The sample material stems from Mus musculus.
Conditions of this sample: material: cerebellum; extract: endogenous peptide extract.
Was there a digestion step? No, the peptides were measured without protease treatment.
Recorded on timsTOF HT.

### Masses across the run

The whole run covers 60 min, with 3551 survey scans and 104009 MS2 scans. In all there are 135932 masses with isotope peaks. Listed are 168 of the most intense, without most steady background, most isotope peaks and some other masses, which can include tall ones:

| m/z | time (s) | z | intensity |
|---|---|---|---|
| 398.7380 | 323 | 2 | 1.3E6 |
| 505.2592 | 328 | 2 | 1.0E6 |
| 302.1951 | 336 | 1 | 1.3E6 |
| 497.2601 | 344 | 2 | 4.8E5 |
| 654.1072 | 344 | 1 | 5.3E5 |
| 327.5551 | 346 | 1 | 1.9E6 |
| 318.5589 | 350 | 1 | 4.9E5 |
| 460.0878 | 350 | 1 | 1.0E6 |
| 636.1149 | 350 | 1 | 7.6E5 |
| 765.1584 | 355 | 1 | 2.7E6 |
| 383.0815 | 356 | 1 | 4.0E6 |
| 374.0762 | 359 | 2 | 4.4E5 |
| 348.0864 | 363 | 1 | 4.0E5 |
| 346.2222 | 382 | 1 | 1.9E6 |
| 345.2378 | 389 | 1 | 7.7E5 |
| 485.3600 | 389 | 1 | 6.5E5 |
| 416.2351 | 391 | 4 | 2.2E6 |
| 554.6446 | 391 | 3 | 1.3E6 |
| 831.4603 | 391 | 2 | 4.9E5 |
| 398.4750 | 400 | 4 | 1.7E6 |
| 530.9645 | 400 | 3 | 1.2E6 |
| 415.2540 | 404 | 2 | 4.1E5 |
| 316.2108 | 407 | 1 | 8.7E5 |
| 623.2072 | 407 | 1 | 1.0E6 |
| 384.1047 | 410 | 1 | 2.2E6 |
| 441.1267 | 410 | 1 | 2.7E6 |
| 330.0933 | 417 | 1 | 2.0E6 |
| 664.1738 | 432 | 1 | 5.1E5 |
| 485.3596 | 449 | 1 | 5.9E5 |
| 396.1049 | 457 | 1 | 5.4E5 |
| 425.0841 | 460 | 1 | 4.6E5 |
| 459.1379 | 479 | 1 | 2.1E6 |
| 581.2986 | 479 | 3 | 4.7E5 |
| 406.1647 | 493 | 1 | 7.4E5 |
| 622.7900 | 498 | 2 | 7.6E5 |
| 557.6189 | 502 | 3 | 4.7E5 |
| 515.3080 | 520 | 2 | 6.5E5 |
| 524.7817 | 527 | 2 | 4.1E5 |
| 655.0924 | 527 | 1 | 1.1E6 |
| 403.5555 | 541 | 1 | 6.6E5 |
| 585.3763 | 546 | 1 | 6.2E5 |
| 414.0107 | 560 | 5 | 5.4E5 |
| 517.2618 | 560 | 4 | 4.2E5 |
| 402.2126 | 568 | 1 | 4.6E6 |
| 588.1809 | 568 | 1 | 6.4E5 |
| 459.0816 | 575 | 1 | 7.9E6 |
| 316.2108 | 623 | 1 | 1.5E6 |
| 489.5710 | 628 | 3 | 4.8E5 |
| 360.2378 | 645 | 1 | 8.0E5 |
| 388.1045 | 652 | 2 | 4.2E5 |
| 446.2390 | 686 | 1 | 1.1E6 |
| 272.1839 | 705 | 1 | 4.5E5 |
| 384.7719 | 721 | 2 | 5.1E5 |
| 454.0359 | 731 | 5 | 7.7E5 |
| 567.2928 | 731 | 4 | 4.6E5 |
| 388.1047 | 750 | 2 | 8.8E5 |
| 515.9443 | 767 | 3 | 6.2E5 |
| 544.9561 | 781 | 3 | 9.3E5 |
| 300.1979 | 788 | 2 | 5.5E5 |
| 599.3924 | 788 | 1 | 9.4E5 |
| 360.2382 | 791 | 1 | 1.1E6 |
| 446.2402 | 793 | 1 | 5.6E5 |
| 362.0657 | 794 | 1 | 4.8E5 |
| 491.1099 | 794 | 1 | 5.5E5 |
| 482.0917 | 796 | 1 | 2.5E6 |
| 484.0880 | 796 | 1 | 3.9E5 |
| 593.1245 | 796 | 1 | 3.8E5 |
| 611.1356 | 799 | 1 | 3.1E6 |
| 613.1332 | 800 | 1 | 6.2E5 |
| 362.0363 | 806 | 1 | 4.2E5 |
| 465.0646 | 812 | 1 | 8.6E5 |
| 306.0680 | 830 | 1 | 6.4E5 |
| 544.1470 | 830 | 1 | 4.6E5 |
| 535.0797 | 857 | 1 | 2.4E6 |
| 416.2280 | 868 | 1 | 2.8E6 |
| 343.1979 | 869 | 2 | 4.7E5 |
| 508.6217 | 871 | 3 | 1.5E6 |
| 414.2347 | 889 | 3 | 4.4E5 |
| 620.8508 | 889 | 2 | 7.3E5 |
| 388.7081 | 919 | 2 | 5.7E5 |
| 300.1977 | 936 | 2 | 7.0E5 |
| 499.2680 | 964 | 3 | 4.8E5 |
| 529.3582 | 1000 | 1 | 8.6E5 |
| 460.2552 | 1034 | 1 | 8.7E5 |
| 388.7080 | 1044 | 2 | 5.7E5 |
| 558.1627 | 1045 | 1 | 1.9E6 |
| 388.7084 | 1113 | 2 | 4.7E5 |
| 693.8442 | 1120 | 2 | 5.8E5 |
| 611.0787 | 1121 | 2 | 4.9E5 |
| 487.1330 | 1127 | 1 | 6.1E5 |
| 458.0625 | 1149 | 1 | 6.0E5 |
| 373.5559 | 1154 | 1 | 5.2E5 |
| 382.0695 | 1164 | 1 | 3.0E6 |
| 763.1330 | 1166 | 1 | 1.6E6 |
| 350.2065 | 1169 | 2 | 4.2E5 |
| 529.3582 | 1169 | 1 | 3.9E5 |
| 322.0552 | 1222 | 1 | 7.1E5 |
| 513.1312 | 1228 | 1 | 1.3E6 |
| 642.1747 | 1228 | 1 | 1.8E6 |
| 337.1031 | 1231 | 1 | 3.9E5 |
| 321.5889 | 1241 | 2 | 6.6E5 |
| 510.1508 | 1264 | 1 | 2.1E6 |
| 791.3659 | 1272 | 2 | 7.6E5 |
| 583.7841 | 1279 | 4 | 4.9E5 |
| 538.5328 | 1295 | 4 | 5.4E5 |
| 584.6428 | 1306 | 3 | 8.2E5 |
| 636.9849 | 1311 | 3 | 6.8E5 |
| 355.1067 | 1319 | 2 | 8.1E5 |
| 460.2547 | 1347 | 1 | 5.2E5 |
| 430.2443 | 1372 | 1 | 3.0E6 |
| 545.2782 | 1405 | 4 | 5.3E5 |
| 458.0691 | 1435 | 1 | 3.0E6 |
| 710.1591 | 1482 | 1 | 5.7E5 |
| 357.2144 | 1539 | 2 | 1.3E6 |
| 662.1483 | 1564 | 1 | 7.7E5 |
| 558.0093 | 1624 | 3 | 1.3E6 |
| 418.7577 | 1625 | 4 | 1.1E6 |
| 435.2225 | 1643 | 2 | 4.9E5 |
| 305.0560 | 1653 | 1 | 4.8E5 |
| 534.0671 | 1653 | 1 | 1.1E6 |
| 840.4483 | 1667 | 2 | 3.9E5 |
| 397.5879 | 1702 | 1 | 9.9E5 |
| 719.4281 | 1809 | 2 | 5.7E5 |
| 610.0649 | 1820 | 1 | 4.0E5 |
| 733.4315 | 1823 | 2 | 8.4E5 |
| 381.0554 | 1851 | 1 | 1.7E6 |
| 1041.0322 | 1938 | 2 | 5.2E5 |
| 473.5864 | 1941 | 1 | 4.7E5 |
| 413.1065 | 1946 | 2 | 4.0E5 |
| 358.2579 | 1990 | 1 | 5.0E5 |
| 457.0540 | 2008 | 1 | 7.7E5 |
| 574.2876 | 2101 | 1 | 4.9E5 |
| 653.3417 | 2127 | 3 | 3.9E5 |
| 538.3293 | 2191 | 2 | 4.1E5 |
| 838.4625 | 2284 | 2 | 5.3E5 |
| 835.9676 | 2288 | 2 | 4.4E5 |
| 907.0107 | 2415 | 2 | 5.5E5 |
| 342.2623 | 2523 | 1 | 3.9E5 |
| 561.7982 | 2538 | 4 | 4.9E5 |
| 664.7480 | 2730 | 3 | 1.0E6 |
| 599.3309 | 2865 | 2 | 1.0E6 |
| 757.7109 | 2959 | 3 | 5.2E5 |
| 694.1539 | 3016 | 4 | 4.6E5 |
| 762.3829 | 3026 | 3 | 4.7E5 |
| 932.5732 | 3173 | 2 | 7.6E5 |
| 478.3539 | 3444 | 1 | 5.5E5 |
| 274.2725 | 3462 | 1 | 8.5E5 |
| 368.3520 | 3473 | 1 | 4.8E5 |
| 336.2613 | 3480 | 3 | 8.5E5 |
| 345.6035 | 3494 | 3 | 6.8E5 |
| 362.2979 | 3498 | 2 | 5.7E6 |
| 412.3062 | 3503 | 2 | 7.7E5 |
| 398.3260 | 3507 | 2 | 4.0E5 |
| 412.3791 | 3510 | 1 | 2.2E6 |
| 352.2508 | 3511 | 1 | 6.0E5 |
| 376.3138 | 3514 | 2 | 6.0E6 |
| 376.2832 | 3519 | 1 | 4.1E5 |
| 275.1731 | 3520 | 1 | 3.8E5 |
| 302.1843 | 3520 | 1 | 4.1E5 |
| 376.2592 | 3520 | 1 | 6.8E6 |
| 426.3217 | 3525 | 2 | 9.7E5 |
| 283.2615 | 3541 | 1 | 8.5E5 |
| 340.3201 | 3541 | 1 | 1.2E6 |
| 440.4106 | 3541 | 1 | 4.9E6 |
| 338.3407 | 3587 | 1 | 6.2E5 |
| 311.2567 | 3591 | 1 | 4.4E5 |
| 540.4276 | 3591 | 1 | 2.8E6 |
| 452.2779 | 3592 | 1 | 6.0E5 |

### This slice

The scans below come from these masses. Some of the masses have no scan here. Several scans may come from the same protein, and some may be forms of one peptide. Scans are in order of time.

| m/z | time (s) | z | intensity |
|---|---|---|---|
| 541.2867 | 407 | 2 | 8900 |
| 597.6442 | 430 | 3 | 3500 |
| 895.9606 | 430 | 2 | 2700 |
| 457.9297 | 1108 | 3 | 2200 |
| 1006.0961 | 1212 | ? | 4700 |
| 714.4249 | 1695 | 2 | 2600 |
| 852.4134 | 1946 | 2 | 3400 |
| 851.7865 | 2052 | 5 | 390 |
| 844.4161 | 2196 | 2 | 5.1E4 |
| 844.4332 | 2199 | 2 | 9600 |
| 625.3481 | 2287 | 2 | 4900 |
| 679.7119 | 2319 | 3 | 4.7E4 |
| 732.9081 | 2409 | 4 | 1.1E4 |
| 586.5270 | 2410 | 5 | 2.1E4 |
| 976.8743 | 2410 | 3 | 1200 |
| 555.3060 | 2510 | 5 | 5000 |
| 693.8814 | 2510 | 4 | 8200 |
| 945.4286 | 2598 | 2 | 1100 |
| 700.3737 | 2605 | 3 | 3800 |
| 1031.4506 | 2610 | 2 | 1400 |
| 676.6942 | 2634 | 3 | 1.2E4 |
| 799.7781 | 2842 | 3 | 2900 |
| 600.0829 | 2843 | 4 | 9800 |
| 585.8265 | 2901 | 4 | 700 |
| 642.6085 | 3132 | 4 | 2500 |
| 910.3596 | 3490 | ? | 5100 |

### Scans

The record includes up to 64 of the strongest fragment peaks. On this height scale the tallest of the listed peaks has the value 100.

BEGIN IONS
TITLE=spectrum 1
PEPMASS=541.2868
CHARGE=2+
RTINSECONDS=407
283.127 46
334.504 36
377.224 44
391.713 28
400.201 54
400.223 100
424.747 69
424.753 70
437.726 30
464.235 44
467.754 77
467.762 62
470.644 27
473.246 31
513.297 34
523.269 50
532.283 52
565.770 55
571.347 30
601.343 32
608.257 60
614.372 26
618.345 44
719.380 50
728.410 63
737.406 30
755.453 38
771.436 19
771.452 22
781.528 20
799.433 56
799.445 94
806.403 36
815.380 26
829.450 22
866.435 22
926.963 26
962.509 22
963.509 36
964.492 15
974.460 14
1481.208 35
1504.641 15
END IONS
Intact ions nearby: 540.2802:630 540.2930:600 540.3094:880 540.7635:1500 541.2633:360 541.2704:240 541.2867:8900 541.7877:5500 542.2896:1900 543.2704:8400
Candidate peptides:
  SKERLNAYT: highly likely, 95%
Ions assigned: y2 = 283.127, y6 = 737.406, y7 = 866.435, b5 = 614.372, b6 = 728.410, b7 = 799.445, b7^2 = 400.223, b8 = 962.509, y6-H2O = 719.380, b7-NH3^2 = 391.713, b8-NH3^2 = 473.246, a7 = 771.452, precursor-H2O^2 = 532.283

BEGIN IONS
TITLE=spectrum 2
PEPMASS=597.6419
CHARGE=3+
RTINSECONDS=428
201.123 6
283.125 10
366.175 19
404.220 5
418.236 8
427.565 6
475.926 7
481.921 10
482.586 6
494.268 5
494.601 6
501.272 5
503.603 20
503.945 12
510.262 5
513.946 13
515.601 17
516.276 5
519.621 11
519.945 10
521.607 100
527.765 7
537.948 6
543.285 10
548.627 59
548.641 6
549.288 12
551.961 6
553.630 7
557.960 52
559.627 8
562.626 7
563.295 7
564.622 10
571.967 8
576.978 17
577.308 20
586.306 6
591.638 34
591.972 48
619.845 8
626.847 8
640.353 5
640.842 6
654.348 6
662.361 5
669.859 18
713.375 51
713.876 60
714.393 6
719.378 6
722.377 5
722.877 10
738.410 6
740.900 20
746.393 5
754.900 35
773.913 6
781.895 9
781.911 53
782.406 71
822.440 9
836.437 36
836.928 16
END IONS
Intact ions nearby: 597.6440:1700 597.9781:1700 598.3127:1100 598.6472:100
Candidate peptides:
  DIHSTRSKERLNAYT: almost certain, 99%
Ions assigned: y2 = 283.125, y11^2 = 669.859, y12^2 = 713.375, y13^2 = 781.911, y13^3 = 521.607, b3 = 366.175, b9^2 = 527.765, b11^2 = 662.361, b12^2 = 719.378, b13^2 = 754.900, b14^2 = 836.437, b13-NH3^2 = 746.393, a2 = 201.123, precursor-H2O^3 = 591.638, precursor-NH3^3 = 591.972, y12^2+i = 713.876, y13^2+i = 782.406

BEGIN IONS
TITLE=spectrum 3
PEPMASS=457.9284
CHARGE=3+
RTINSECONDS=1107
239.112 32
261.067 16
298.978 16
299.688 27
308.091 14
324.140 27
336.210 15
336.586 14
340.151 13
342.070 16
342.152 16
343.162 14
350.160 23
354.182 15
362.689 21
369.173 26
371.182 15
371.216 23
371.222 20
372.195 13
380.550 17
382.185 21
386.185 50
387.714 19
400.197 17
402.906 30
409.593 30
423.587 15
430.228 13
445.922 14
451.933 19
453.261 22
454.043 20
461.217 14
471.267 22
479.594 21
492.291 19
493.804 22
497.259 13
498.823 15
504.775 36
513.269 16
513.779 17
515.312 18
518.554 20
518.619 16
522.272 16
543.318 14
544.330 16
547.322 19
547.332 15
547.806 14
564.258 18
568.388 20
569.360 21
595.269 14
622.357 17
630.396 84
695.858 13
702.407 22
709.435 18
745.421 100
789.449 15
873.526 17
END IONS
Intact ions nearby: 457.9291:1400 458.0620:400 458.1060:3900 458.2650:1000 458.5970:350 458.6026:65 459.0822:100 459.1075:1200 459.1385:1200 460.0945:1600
Candidate peptides:
  HTFIKDGARILT: almost certain, 99%
Ions assigned: y6 = 630.396, y7 = 745.421, y8 = 873.526, y9^2 = 493.804, b2 = 239.112, b3 = 386.185, b9^2 = 513.779, b6-H2O^2 = 362.689, b9-H2O^2 = 504.775, precursor-H2O^3 = 451.933, internal DGAR = 400.197

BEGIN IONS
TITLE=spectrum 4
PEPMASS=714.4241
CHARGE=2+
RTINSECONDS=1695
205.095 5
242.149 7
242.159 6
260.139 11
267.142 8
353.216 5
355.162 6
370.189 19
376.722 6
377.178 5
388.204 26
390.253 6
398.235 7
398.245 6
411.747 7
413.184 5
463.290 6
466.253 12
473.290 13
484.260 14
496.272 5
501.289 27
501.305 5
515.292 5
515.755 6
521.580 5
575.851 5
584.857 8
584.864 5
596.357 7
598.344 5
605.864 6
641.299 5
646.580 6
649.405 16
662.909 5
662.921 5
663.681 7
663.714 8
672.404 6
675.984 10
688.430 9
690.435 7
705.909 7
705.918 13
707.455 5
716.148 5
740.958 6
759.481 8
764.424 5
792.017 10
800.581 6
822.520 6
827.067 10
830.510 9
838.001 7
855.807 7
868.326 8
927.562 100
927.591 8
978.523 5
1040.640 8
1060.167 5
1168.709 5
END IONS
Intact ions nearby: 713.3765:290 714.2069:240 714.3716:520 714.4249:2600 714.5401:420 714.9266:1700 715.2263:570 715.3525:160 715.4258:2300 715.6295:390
Candidate peptides:
  MKQLPAATVRLLS: almost certain, 99%
Ions assigned: y6 = 688.430, y7 = 759.481, y8 = 830.510, y9 = 927.562, y10 = 1040.640, y11 = 1168.709, y11^2 = 584.857, b2 = 260.139, b3 = 388.204, b4 = 501.289, b5 = 598.344, y11-H2O^2 = 575.851, b3-H2O = 370.189, b4-NH3 = 484.260, b11-H2O^2 = 596.357, a4 = 473.290, precursor-NH3^2 = 705.909, internal QL = 242.149, internal LPAA = 353.216

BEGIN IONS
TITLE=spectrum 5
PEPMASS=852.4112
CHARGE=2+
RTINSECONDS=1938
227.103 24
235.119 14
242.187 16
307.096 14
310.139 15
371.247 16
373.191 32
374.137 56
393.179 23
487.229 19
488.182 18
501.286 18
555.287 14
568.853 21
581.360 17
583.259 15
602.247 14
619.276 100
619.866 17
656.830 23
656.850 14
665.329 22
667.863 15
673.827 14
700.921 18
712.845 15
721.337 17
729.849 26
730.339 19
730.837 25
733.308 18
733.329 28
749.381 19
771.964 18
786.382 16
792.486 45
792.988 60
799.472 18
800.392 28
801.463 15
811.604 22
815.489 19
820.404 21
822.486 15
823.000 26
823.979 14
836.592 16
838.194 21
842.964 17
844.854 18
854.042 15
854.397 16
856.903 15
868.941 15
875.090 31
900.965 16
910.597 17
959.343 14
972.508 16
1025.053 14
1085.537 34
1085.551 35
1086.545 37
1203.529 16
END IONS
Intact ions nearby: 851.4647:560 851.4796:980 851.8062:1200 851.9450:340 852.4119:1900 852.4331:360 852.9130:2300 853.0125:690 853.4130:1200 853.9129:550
Candidate peptides:
  MQLKPMEINPEM[Oxidation]LN: almost certain, 99%
Ions assigned: y3 = 393.179, y5 = 619.276, y6 = 733.329, y10 = 1203.529, b3 = 373.191, b4 = 501.286, b9 = 1085.551, b12^2 = 729.849, b13^2 = 786.382, y5-NH3 = 602.247, b12-NH3^2 = 721.337, internal PEM[Oxidation] = 374.137, internal NPEM[Oxidation] = 488.182, b9+i = 1086.545

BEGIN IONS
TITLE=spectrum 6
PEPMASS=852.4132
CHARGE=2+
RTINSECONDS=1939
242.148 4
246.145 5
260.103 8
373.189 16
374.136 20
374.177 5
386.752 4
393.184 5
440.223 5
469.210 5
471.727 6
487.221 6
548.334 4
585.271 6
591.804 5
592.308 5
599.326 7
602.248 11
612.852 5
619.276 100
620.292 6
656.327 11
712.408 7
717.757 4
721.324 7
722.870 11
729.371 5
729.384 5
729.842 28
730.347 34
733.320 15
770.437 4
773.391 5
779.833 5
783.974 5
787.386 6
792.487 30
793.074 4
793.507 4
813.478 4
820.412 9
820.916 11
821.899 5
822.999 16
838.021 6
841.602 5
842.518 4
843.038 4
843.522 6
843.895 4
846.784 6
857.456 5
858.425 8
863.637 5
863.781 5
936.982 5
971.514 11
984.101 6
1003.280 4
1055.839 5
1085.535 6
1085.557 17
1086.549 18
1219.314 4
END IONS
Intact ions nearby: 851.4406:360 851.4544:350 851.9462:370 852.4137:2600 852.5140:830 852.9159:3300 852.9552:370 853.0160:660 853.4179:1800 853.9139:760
Same precursor as scan 5 and at about the same time. Shared peaks include scan 5's b3, b9, b12^2, y3, y5 and y6.
Candidate peptides:
  MQLKPMEINPEM[Oxidation]LN: almost certain, 99%
Ions assigned: y2 = 246.145, y3 = 393.184, y5 = 619.276, y6 = 733.320, y12^2 = 722.870, b2 = 260.103, b3 = 373.189, b6 = 729.384, b7 = 858.425, b8 = 971.514, b9 = 1085.557, b10^2 = 591.804, b11^2 = 656.327, b12^2 = 729.842, y5-NH3 = 602.248, b12-NH3^2 = 721.324, precursor-CH4SO^2 = 820.412, precursor-NH3^2 = 843.895, internal QL = 242.148, internal PEM[Oxidation] = 374.136, internal MEI = 374.177, internal PEM[Oxidation]L = 487.221, internal PMEIN = 585.271, b10^2+i = 592.308, b12^2+i = 730.347, precursor-CH4SO^2+i = 820.916

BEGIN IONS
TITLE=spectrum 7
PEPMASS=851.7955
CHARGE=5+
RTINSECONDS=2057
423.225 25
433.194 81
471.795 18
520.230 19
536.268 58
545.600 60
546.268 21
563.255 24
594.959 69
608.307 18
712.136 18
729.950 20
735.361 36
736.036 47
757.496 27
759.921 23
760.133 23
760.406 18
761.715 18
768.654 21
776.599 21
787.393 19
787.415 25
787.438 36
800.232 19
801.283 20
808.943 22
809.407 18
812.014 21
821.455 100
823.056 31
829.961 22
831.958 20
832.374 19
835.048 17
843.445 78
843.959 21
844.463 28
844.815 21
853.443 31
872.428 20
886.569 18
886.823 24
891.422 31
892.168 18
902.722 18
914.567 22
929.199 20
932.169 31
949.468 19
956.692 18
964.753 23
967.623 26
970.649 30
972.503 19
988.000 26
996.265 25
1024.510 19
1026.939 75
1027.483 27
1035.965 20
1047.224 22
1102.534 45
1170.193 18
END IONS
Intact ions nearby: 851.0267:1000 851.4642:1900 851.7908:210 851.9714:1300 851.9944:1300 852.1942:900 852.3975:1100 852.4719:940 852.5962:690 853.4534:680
Candidate peptides: no peptide assigned

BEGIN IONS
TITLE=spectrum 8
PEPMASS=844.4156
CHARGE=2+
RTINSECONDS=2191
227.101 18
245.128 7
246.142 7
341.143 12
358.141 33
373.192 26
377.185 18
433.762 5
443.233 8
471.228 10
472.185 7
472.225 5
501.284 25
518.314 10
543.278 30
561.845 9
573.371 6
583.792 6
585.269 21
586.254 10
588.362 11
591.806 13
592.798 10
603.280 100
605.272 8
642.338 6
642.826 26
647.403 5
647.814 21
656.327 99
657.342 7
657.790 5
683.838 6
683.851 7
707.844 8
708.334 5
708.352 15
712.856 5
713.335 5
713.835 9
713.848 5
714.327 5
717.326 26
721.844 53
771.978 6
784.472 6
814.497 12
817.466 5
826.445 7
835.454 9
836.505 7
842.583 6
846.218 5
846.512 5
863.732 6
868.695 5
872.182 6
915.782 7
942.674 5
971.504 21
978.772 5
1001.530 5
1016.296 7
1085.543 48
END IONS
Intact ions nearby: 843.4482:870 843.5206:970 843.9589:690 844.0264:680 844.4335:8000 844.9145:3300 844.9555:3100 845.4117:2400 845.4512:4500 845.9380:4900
Against scan 5, this peptide measures about 15.99 Da lighter. The peaks in common include that scan's b3, b4 and b9. Shifted by that mass, divided by the ion's charge: scan 5's b12^2 to 721.844, y3 to 377.185, y5 to 603.280, y6 to 717.326.
Candidate peptides:
  MQLKPMEINPEMLN: almost certain, 99%
Ions assigned: y2 = 246.142, y3 = 377.185, y5 = 603.280, y6 = 717.326, b3 = 373.192, b4 = 501.284, b8 = 971.504, b9 = 1085.543, b9^2 = 543.278, b10^2 = 591.806, b11^2 = 656.327, b12^2 = 721.844, y5-H2O = 585.269, y5-NH3 = 586.254, b11-NH3^2 = 647.814, b12-NH3^2 = 713.335, internal PE = 227.101, internal NPE = 341.143, internal PME = 358.141, internal PMEI = 471.228, internal NPEM = 472.185

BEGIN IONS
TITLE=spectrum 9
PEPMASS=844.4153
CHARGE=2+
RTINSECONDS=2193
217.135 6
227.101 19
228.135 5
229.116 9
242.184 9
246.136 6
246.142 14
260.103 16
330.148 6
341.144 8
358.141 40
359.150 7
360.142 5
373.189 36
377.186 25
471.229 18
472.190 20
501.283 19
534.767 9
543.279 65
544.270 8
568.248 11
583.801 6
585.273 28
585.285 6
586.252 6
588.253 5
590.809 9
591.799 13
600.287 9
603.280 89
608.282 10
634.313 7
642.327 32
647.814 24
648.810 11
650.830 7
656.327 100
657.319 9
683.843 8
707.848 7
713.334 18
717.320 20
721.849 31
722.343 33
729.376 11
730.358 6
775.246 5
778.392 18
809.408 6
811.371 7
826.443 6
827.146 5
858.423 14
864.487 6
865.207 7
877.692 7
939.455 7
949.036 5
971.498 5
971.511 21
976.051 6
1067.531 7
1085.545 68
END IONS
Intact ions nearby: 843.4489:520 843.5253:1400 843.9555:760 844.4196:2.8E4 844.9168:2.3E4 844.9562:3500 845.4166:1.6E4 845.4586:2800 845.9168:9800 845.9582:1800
Same precursor as scan 8 and at about the same time. Shared peaks include that scan's b9^2, b10^2, b11^2, b12^2, y2, y3, y5 and y6.
Candidate peptides:
  MQLKPMEINPEMLN: almost certain, 99%
Ions assigned: y2 = 246.142, y3 = 377.186, y5 = 603.280, y6 = 717.320, b2 = 260.103, b3 = 373.189, b4 = 501.283, b6 = 729.376, b7 = 858.423, b8 = 971.511, b9 = 1085.545, b9^2 = 543.279, b10^2 = 591.799, b11^2 = 656.327, b12^2 = 721.849, b13^2 = 778.392, y2-H2O = 228.135, y2-NH3 = 229.116, y5-H2O = 585.273, y5-NH3 = 586.252, b9-H2O = 1067.531, b9-NH3^2 = 534.767, b11-NH3^2 = 647.814, b12-NH3^2 = 713.334, internal PE = 227.101, internal LK = 242.184, internal NPE = 341.144, internal PME = 358.141, internal PMEI = 471.229

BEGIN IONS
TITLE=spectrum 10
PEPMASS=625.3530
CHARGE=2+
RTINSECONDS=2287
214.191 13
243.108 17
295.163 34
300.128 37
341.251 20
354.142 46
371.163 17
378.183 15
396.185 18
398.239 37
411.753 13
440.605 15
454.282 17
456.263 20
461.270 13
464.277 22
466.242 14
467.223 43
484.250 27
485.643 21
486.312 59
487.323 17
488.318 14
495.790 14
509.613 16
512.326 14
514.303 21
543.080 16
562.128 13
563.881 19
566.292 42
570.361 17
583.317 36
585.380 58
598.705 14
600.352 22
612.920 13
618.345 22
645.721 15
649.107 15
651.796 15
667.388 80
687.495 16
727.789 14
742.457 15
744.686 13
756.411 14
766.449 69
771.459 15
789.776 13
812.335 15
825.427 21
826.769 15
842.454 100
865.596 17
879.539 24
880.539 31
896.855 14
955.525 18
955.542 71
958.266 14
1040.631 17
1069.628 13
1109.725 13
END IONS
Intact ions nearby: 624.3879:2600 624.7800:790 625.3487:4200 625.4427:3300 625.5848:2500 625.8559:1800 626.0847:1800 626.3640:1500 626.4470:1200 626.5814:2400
Candidate peptides:
  ANGQLVKMLLY: almost certain, 99%
Ions assigned: y2 = 295.163, y5 = 667.388, y6 = 766.449, y7 = 879.539, b3 = 243.108, b4 = 371.163, b5 = 484.250, b6 = 583.317, b8 = 842.454, b9 = 955.542, y8-NH3^2 = 495.790, b4-NH3 = 354.142, b5-H2O = 466.242, b5-NH3 = 467.223, b6-NH3 = 566.292, b8-NH3 = 825.427, internal NGQ = 300.128, internal LVK = 341.251, internal GQLV = 398.239, internal KMLL = 486.312

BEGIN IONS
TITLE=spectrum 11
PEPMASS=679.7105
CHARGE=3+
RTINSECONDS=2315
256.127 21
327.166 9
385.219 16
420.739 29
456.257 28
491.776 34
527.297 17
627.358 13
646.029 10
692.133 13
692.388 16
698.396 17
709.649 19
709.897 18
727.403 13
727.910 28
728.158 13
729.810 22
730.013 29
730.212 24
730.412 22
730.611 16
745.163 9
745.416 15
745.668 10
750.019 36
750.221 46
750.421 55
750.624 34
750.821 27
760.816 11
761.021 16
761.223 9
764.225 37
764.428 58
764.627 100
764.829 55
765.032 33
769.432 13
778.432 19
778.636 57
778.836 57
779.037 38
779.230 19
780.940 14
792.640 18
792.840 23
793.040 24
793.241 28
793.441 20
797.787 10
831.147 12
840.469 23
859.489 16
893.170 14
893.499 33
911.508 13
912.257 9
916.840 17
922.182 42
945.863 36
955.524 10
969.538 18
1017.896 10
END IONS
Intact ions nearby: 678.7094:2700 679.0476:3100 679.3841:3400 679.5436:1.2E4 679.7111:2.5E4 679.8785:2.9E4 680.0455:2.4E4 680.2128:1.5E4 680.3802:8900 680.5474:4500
Candidate peptides: no confident match

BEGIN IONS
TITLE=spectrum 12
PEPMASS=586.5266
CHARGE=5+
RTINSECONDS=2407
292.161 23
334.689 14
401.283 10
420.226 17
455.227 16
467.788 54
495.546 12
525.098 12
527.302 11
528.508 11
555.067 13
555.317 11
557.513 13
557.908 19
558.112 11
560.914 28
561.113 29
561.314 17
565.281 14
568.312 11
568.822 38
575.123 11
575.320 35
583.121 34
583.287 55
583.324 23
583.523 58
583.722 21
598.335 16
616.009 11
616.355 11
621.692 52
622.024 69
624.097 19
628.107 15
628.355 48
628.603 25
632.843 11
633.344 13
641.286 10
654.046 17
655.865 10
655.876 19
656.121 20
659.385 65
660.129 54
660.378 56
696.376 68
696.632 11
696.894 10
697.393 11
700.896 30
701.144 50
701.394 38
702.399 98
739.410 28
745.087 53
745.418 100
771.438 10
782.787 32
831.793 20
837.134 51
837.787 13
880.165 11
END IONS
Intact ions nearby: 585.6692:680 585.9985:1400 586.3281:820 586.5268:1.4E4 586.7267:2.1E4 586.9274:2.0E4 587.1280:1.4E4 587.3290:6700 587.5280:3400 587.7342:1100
Candidate peptides:
  GAYKYIQELWRKKQSDVMRFLLR: almost certain, 99%
Ions assigned: y3 = 401.283, y7^2 = 467.788, y9^2 = 568.822, y10^2 = 632.843, y11^2 = 696.894, y14^3 = 621.692, y15^3 = 659.385, y16^3 = 702.399, y17^3 = 745.087, y18^3 = 782.787, y19^3 = 837.134, y21^5 = 560.914, y22^5 = 575.123, b4 = 420.226, b5 = 583.287, b6 = 696.376, b14^3 = 598.335, b5-H2O = 565.281, precursor-NH3^5 = 583.121, internal YKY = 455.227, internal YKYI = 568.312, y21^5+i = 561.113, y21^5+2i = 561.314, y22^5+i = 575.320, precursor-NH3^5+i = 583.324, precursor-NH3^5+2i = 583.523, precursor-NH3^5+3i = 583.722, y14^3+i = 622.024, y10^2+i = 633.344, y11^2+i = 697.393, y17^3+i = 745.418

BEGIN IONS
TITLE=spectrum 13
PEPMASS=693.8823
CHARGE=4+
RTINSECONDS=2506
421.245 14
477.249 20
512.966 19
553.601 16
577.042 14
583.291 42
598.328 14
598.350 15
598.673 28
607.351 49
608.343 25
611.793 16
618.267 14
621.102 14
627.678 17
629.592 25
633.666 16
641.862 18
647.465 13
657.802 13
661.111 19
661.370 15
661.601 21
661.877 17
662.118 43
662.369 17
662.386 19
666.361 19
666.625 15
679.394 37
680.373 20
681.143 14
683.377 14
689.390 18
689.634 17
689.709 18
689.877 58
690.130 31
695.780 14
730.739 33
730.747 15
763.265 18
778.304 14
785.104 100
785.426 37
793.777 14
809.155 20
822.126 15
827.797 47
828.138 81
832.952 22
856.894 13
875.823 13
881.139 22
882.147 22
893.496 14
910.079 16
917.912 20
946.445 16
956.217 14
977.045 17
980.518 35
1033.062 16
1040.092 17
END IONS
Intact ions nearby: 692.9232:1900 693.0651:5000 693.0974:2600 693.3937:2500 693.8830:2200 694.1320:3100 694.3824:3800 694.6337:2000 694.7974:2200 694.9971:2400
Relative to scan 12, the neutral mass is about 156.10 Da lighter. Shared peaks include that scan's b5 and b14^3. Shifted by that mass, divided by the ion's charge: scan 12's y15^3 to 607.351 (y14^3 here), y18^3 to 730.747 (y17^3 here), y19^3 to 785.104 (y18^3 here).
Candidate peptides:
  GAYKYIQELWRKKQSDVMRFLL: highly likely, 90%
Ions assigned: y5 = 679.394, y7 = 893.496, y8 = 980.518, y14^3 = 607.351, y17^3 = 730.747, y18^3 = 785.104, y19^3 = 827.797, y19^4 = 621.102, y20^3 = 882.147, b5 = 583.291, b8^2 = 477.249, b13^2 = 832.952, b14^3 = 598.328, b21^3 = 881.139, y5-NH3 = 662.369, precursor-H2O^4 = 689.390, precursor-NH3^4 = 689.634, y19^3+i = 828.138

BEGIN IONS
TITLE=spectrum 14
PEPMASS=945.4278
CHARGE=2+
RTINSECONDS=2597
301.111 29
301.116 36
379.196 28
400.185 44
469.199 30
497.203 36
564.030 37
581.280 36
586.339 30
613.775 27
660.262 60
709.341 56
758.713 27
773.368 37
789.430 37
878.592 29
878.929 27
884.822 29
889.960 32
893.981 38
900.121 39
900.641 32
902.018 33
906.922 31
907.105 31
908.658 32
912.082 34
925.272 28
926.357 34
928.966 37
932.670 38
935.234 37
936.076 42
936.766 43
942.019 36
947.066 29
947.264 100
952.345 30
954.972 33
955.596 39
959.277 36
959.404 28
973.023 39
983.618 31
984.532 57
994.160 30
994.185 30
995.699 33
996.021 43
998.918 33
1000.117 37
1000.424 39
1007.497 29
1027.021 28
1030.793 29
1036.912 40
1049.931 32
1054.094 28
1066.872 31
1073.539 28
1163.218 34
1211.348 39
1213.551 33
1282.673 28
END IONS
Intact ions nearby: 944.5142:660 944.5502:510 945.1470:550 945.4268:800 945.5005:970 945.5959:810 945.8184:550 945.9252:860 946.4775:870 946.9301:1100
Candidate peptides:
  DGQVNYEEFVQMMTAK: highly likely, 90%
Ions assigned: y5 = 581.280, y6 = 709.341, y10 = 1213.551, b3 = 301.116, b4 = 400.185, b5-NH3 = 497.203, b6-NH3 = 660.262

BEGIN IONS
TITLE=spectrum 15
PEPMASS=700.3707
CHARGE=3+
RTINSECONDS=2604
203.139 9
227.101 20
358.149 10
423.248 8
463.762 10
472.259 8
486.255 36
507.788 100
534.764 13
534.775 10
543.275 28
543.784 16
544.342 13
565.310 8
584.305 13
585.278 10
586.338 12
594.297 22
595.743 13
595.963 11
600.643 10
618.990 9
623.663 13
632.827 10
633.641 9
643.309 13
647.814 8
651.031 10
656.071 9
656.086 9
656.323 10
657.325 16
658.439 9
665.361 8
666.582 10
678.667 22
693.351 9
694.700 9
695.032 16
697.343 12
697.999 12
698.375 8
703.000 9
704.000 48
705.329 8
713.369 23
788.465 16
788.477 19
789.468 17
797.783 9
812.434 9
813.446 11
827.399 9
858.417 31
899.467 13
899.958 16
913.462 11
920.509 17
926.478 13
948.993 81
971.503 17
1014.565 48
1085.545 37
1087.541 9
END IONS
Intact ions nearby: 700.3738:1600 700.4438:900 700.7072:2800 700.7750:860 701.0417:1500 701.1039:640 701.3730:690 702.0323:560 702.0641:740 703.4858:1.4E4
Compared with scan 8, this peptide measures about 411.27 Da heavier. The peaks in common include that scan's b8, b9, b9^2 and b11^2. Moved by the same mass: scan 8's y3 to 788.465 (y7 here), y5 to 1014.565 (y9 here).
Candidate peptides:
  MQLKPMEINPEMLNKVLA: highly likely, 90%
Ions assigned: y2 = 203.139, y5 = 544.342, y7 = 788.465, y9 = 1014.565, y9^2 = 507.788, y16^2 = 920.509, b7 = 858.417, b8 = 971.503, b8^2 = 486.255, b9 = 1085.545, b9^2 = 543.275, b11^2 = 656.323, b15^2 = 899.467, b16^2 = 948.993, b9-NH3^2 = 534.764, b11-NH3^2 = 647.814, precursor-NH3^3 = 694.700, internal PE = 227.101, precursor-NH3^3+i = 695.032

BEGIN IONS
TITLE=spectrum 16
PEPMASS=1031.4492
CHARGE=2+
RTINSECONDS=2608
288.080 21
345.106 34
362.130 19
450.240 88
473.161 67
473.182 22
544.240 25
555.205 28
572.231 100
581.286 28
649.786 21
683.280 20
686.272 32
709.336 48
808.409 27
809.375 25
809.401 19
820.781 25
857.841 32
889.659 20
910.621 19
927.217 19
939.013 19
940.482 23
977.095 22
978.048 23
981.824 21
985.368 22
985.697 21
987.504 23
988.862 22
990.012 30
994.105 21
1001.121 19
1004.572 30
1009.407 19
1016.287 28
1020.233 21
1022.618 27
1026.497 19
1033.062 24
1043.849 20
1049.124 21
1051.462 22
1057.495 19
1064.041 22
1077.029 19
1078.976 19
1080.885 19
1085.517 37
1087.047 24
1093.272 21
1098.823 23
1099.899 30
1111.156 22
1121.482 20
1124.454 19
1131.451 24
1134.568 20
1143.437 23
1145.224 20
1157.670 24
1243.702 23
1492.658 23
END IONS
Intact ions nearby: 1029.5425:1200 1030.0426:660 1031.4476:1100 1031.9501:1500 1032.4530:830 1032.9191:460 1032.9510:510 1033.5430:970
Compared with scan 14, this peptide measures about 172.04 Da heavier. Recurring here: that scan's y5 and y6. Shifted by that mass: scan 14's b3 to 473.161 (b5 here), b4 to 572.231 (b6 here).
Candidate peptides:
  DGDGQVNYEEFVQMMTAK: almost certain, 99%
Ions assigned: y4 = 450.240, y5 = 581.286, y6 = 709.336, y7 = 808.409, b3 = 288.080, b4 = 345.106, b5 = 473.161, b6 = 572.231, b7 = 686.272, b6-NH3 = 555.205, a6 = 544.240

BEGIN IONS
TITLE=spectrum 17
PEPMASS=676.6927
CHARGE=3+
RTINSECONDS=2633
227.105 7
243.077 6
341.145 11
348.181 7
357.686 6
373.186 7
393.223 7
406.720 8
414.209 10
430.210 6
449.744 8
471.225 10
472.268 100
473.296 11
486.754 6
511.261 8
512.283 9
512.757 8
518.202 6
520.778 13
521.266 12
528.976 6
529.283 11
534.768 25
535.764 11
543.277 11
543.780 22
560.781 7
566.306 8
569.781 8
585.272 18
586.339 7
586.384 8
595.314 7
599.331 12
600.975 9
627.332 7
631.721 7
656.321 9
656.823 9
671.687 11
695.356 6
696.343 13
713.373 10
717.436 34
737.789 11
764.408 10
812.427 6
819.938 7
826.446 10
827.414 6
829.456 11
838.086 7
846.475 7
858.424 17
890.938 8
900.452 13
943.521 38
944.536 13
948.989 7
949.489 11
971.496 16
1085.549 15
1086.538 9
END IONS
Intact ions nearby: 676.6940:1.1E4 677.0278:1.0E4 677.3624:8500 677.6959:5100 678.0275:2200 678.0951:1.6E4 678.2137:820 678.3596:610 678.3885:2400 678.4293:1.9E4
Against scan 15, this peptide measures about 71.03 Da lighter. Recurring here: scan 15's b7, b8, b9, b9^2, b11^2 and b16^2. Moved by the same mass, divided by the ion's charge: scan 15's y7 to 717.436 (y6 here), y9 to 943.521 (y8 here), y9^2 to 472.268 (y8^2 here).
Candidate peptides:
  MQLKPMEINPEMLNKVL: almost certain, 99%
Ions assigned: y5 = 586.384, y6 = 717.436, y7 = 846.475, y8 = 943.521, y8^2 = 472.268, y9^2 = 529.283, y13^2 = 764.408, b3 = 373.186, b7 = 858.424, b8 = 971.496, b9 = 1085.549, b9^2 = 543.277, b11^2 = 656.321, b16^2 = 948.989, y7-NH3 = 829.456, y9-NH3^2 = 520.778, y14-NH3^2 = 819.938, b2-NH3 = 243.077, b9-NH3^2 = 534.768, b15-NH3^2 = 890.938, internal NPE = 341.145, internal PMEI = 471.225, internal PMEIN = 585.272, b11^2+i = 656.823, b16^2+i = 949.489

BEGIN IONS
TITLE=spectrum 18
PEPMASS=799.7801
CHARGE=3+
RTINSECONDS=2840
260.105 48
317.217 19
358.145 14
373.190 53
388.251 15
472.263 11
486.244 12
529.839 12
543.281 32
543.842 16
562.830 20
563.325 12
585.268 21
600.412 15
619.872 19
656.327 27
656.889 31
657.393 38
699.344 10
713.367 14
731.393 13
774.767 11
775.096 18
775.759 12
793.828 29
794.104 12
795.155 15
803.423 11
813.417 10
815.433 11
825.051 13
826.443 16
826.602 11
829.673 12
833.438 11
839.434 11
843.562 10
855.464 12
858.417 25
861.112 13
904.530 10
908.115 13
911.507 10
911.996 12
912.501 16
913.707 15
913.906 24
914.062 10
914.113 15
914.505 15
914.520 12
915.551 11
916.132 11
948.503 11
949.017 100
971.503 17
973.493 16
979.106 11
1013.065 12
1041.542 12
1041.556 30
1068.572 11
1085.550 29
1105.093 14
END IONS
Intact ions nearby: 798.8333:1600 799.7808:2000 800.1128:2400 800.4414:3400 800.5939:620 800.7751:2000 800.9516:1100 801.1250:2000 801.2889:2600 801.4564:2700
Relative to scan 15, this peptide measures about 298.23 Da heavier. Shared peaks include that scan's b7, b8, b9, b9^2 and b11^2. Moved by the same mass, divided by the ion's charge: scan 15's y9^2 to 656.889 (y12^2 here).
Candidate peptides:
  MQLKPMEINPEMLNKVLAKLG: almost certain, 99%
Ions assigned: y3 = 317.217, y4 = 388.251, y6 = 600.412, y10^2 = 543.842, y12^2 = 656.889, y17^2 = 949.017, y18^2 = 1013.065, b2 = 260.105, b3 = 373.190, b7 = 858.417, b8 = 971.503, b9 = 1085.550, b9^2 = 543.281, b11^2 = 656.327, b19^2 = 1105.093, y15-NH3^2 = 826.443, precursor-NH3^3 = 794.104, internal PME = 358.145, internal PMEIN = 585.268, internal PEMLNK = 713.367, y12^2+i = 657.393

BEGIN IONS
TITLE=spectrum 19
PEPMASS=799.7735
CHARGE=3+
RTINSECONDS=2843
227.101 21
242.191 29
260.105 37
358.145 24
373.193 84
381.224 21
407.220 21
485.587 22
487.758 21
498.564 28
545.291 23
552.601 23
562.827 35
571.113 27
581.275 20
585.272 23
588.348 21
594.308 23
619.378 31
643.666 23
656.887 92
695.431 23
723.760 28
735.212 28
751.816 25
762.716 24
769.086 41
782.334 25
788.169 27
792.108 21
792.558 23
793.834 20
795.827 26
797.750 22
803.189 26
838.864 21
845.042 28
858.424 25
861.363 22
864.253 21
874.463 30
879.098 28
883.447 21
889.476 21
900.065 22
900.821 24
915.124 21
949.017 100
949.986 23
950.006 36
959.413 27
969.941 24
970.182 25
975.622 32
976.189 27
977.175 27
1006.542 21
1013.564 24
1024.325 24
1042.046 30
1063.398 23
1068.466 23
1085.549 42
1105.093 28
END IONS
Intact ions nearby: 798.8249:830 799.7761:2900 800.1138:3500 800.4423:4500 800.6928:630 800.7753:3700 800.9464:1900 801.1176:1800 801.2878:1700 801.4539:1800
Same precursor as scan 18 and at about the same time. Shared peaks include scan 18's b2, b3, b7, b9, b19^2, y12^2 and y17^2.
Candidate peptides:
  MQLKPMEINPEMLNKVLAKLG: highly likely, 90%
Ions assigned: y12^2 = 656.887, y17^2 = 949.017, b2 = 260.105, b3 = 373.193, b7 = 858.424, b9 = 1085.549, b19^2 = 1105.093, internal PME = 358.145, internal PMEIN = 585.272

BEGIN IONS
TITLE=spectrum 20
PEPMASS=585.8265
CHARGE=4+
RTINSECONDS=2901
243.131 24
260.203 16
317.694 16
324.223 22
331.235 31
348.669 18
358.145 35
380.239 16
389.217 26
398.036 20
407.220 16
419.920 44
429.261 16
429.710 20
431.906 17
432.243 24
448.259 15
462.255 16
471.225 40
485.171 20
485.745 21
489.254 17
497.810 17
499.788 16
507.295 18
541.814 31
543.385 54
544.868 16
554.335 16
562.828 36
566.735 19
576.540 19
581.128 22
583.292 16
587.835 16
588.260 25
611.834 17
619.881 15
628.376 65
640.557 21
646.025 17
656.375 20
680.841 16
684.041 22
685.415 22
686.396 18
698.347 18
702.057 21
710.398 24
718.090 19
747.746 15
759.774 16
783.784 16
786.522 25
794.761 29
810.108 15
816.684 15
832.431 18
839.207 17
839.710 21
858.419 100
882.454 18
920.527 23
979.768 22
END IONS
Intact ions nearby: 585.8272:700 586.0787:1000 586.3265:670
Candidate peptides:
  MQLKPMEINPEMLNKVLAKL: about even, 60%
Ions assigned: y3 = 331.235, y5 = 543.385, y11^2 = 628.376, b7 = 858.419, b7^2 = 429.710, b10-NH3^2 = 583.292

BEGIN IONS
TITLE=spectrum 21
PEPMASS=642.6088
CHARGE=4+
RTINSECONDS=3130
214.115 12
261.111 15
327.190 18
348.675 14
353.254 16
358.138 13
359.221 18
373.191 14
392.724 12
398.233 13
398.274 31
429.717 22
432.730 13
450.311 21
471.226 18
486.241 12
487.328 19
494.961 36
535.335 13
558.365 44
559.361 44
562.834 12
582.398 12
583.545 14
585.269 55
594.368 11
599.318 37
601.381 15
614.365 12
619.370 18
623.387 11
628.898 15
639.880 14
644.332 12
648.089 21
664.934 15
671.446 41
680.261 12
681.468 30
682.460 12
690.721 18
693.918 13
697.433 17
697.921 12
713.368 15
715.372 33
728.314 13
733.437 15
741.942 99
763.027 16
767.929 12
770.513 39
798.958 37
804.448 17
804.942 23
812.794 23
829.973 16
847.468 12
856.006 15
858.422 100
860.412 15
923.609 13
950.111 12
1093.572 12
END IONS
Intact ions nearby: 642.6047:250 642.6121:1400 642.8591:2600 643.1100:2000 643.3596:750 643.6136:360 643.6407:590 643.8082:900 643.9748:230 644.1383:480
Relative to scan 18, this peptide measures about 170.09 Da heavier. Recurring here: scan 18's b3 and b7. Moved by the same mass, divided by the ion's charge: that scan's y6 to 770.513 (y8 here), y10^2 to 628.898 (y12^2 here), y12^2 to 741.942 (y14^2 here).
Candidate peptides:
  MQLKPMEINPEMLNKVLAKLGVA: highly likely, 90%
Ions assigned: y5 = 487.328, y6 = 558.365, y7 = 671.446, y8 = 770.513, y12^2 = 628.898, y14^2 = 741.942, y14^3 = 494.961, y15^2 = 798.958, y22^3 = 812.794, b3 = 373.191, b7 = 858.422, b7^2 = 429.717, y14-NH3^2 = 733.437, internal KLGV = 398.274, internal PMEI = 471.226, internal KPME = 486.241, internal PMEIN = 585.269, internal PEMLNK = 713.368

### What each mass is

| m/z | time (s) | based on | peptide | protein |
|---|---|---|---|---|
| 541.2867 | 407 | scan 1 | SKERLNAYT | Gpm6a |
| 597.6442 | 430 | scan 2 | DIHSTRSKERLNAYT | Gpm6a |
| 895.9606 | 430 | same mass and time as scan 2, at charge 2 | DIHSTRSKERLNAYT | Gpm6a |
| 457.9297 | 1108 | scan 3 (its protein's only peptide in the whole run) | HTFIKDGARILT | Eif2b1 (rests on one peptide) |
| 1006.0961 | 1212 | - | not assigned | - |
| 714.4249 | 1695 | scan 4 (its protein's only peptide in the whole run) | MKQLPAATVRLLS | Pms1 (rests on one peptide) |
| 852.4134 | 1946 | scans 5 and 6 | MQLKPMEINPEM[Oxidation]LN | Uchl1 |
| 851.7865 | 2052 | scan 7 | not assigned | - |
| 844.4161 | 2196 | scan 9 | MQLKPMEINPEMLN | Uchl1 |
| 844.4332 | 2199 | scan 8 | MQLKPMEINPEMLN | Uchl1 |
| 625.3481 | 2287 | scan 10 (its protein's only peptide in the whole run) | ANGQLVKMLLY | Gdi1 (rests on one peptide) |
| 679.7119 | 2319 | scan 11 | not assigned | - |
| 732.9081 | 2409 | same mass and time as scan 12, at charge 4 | GAYKYIQELWRKKQSDVMRFLLR | Rpl15 |
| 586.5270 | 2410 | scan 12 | GAYKYIQELWRKKQSDVMRFLLR | Rpl15 |
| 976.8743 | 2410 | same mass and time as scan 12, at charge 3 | GAYKYIQELWRKKQSDVMRFLLR | Rpl15 |
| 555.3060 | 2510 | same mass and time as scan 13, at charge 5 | GAYKYIQELWRKKQSDVMRFLL | Rpl15 |
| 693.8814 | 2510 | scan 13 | GAYKYIQELWRKKQSDVMRFLL | Rpl15 |
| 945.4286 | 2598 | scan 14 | DGQVNYEEFVQMMTAK | Calm1 |
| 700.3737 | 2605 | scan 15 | MQLKPMEINPEMLNKVLA | Uchl1 |
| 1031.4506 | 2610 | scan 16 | DGDGQVNYEEFVQMMTAK | Calm1 |
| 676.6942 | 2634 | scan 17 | MQLKPMEINPEMLNKVL | Uchl1 |
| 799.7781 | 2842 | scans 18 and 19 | MQLKPMEINPEMLNKVLAKLG | Uchl1 |
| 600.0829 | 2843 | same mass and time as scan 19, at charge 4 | MQLKPMEINPEMLNKVLAKLG | Uchl1 |
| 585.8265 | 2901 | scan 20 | MQLKPMEINPEMLNKVLAKL (uncertain) | Uchl1, if the peptide is right |
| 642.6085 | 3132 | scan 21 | MQLKPMEINPEMLNKVLAKLGVA | Uchl1 |
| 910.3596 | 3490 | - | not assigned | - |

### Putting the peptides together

- Scans 1 and 2: 2 peptides of Neuronal membrane glycoprotein M6-a (Gpm6a, P35802). These scans cover residues 264-278 of its 278 residues.
- Scans 5, 6, 8, 9, 15, 17, 18, 19 and 21: 5 peptides of Ubiquitin carboxyl-terminal hydrolase isozyme L1 (Uchl1, Q9R0P9). These scans cover residues 1-23 of its 223 residues. Scan 20 may belong here too.
- Scans 12 and 13: 2 peptides of Large ribosomal subunit protein eL15 (Rpl15, Q9CZM2). These scans cover residues 2-24 of its 204 residues.
- Scans 14 and 16: 2 peptides of Calmodulin-1 (Calm1, P0DP26). These scans cover residues 132-149 of its 149 residues.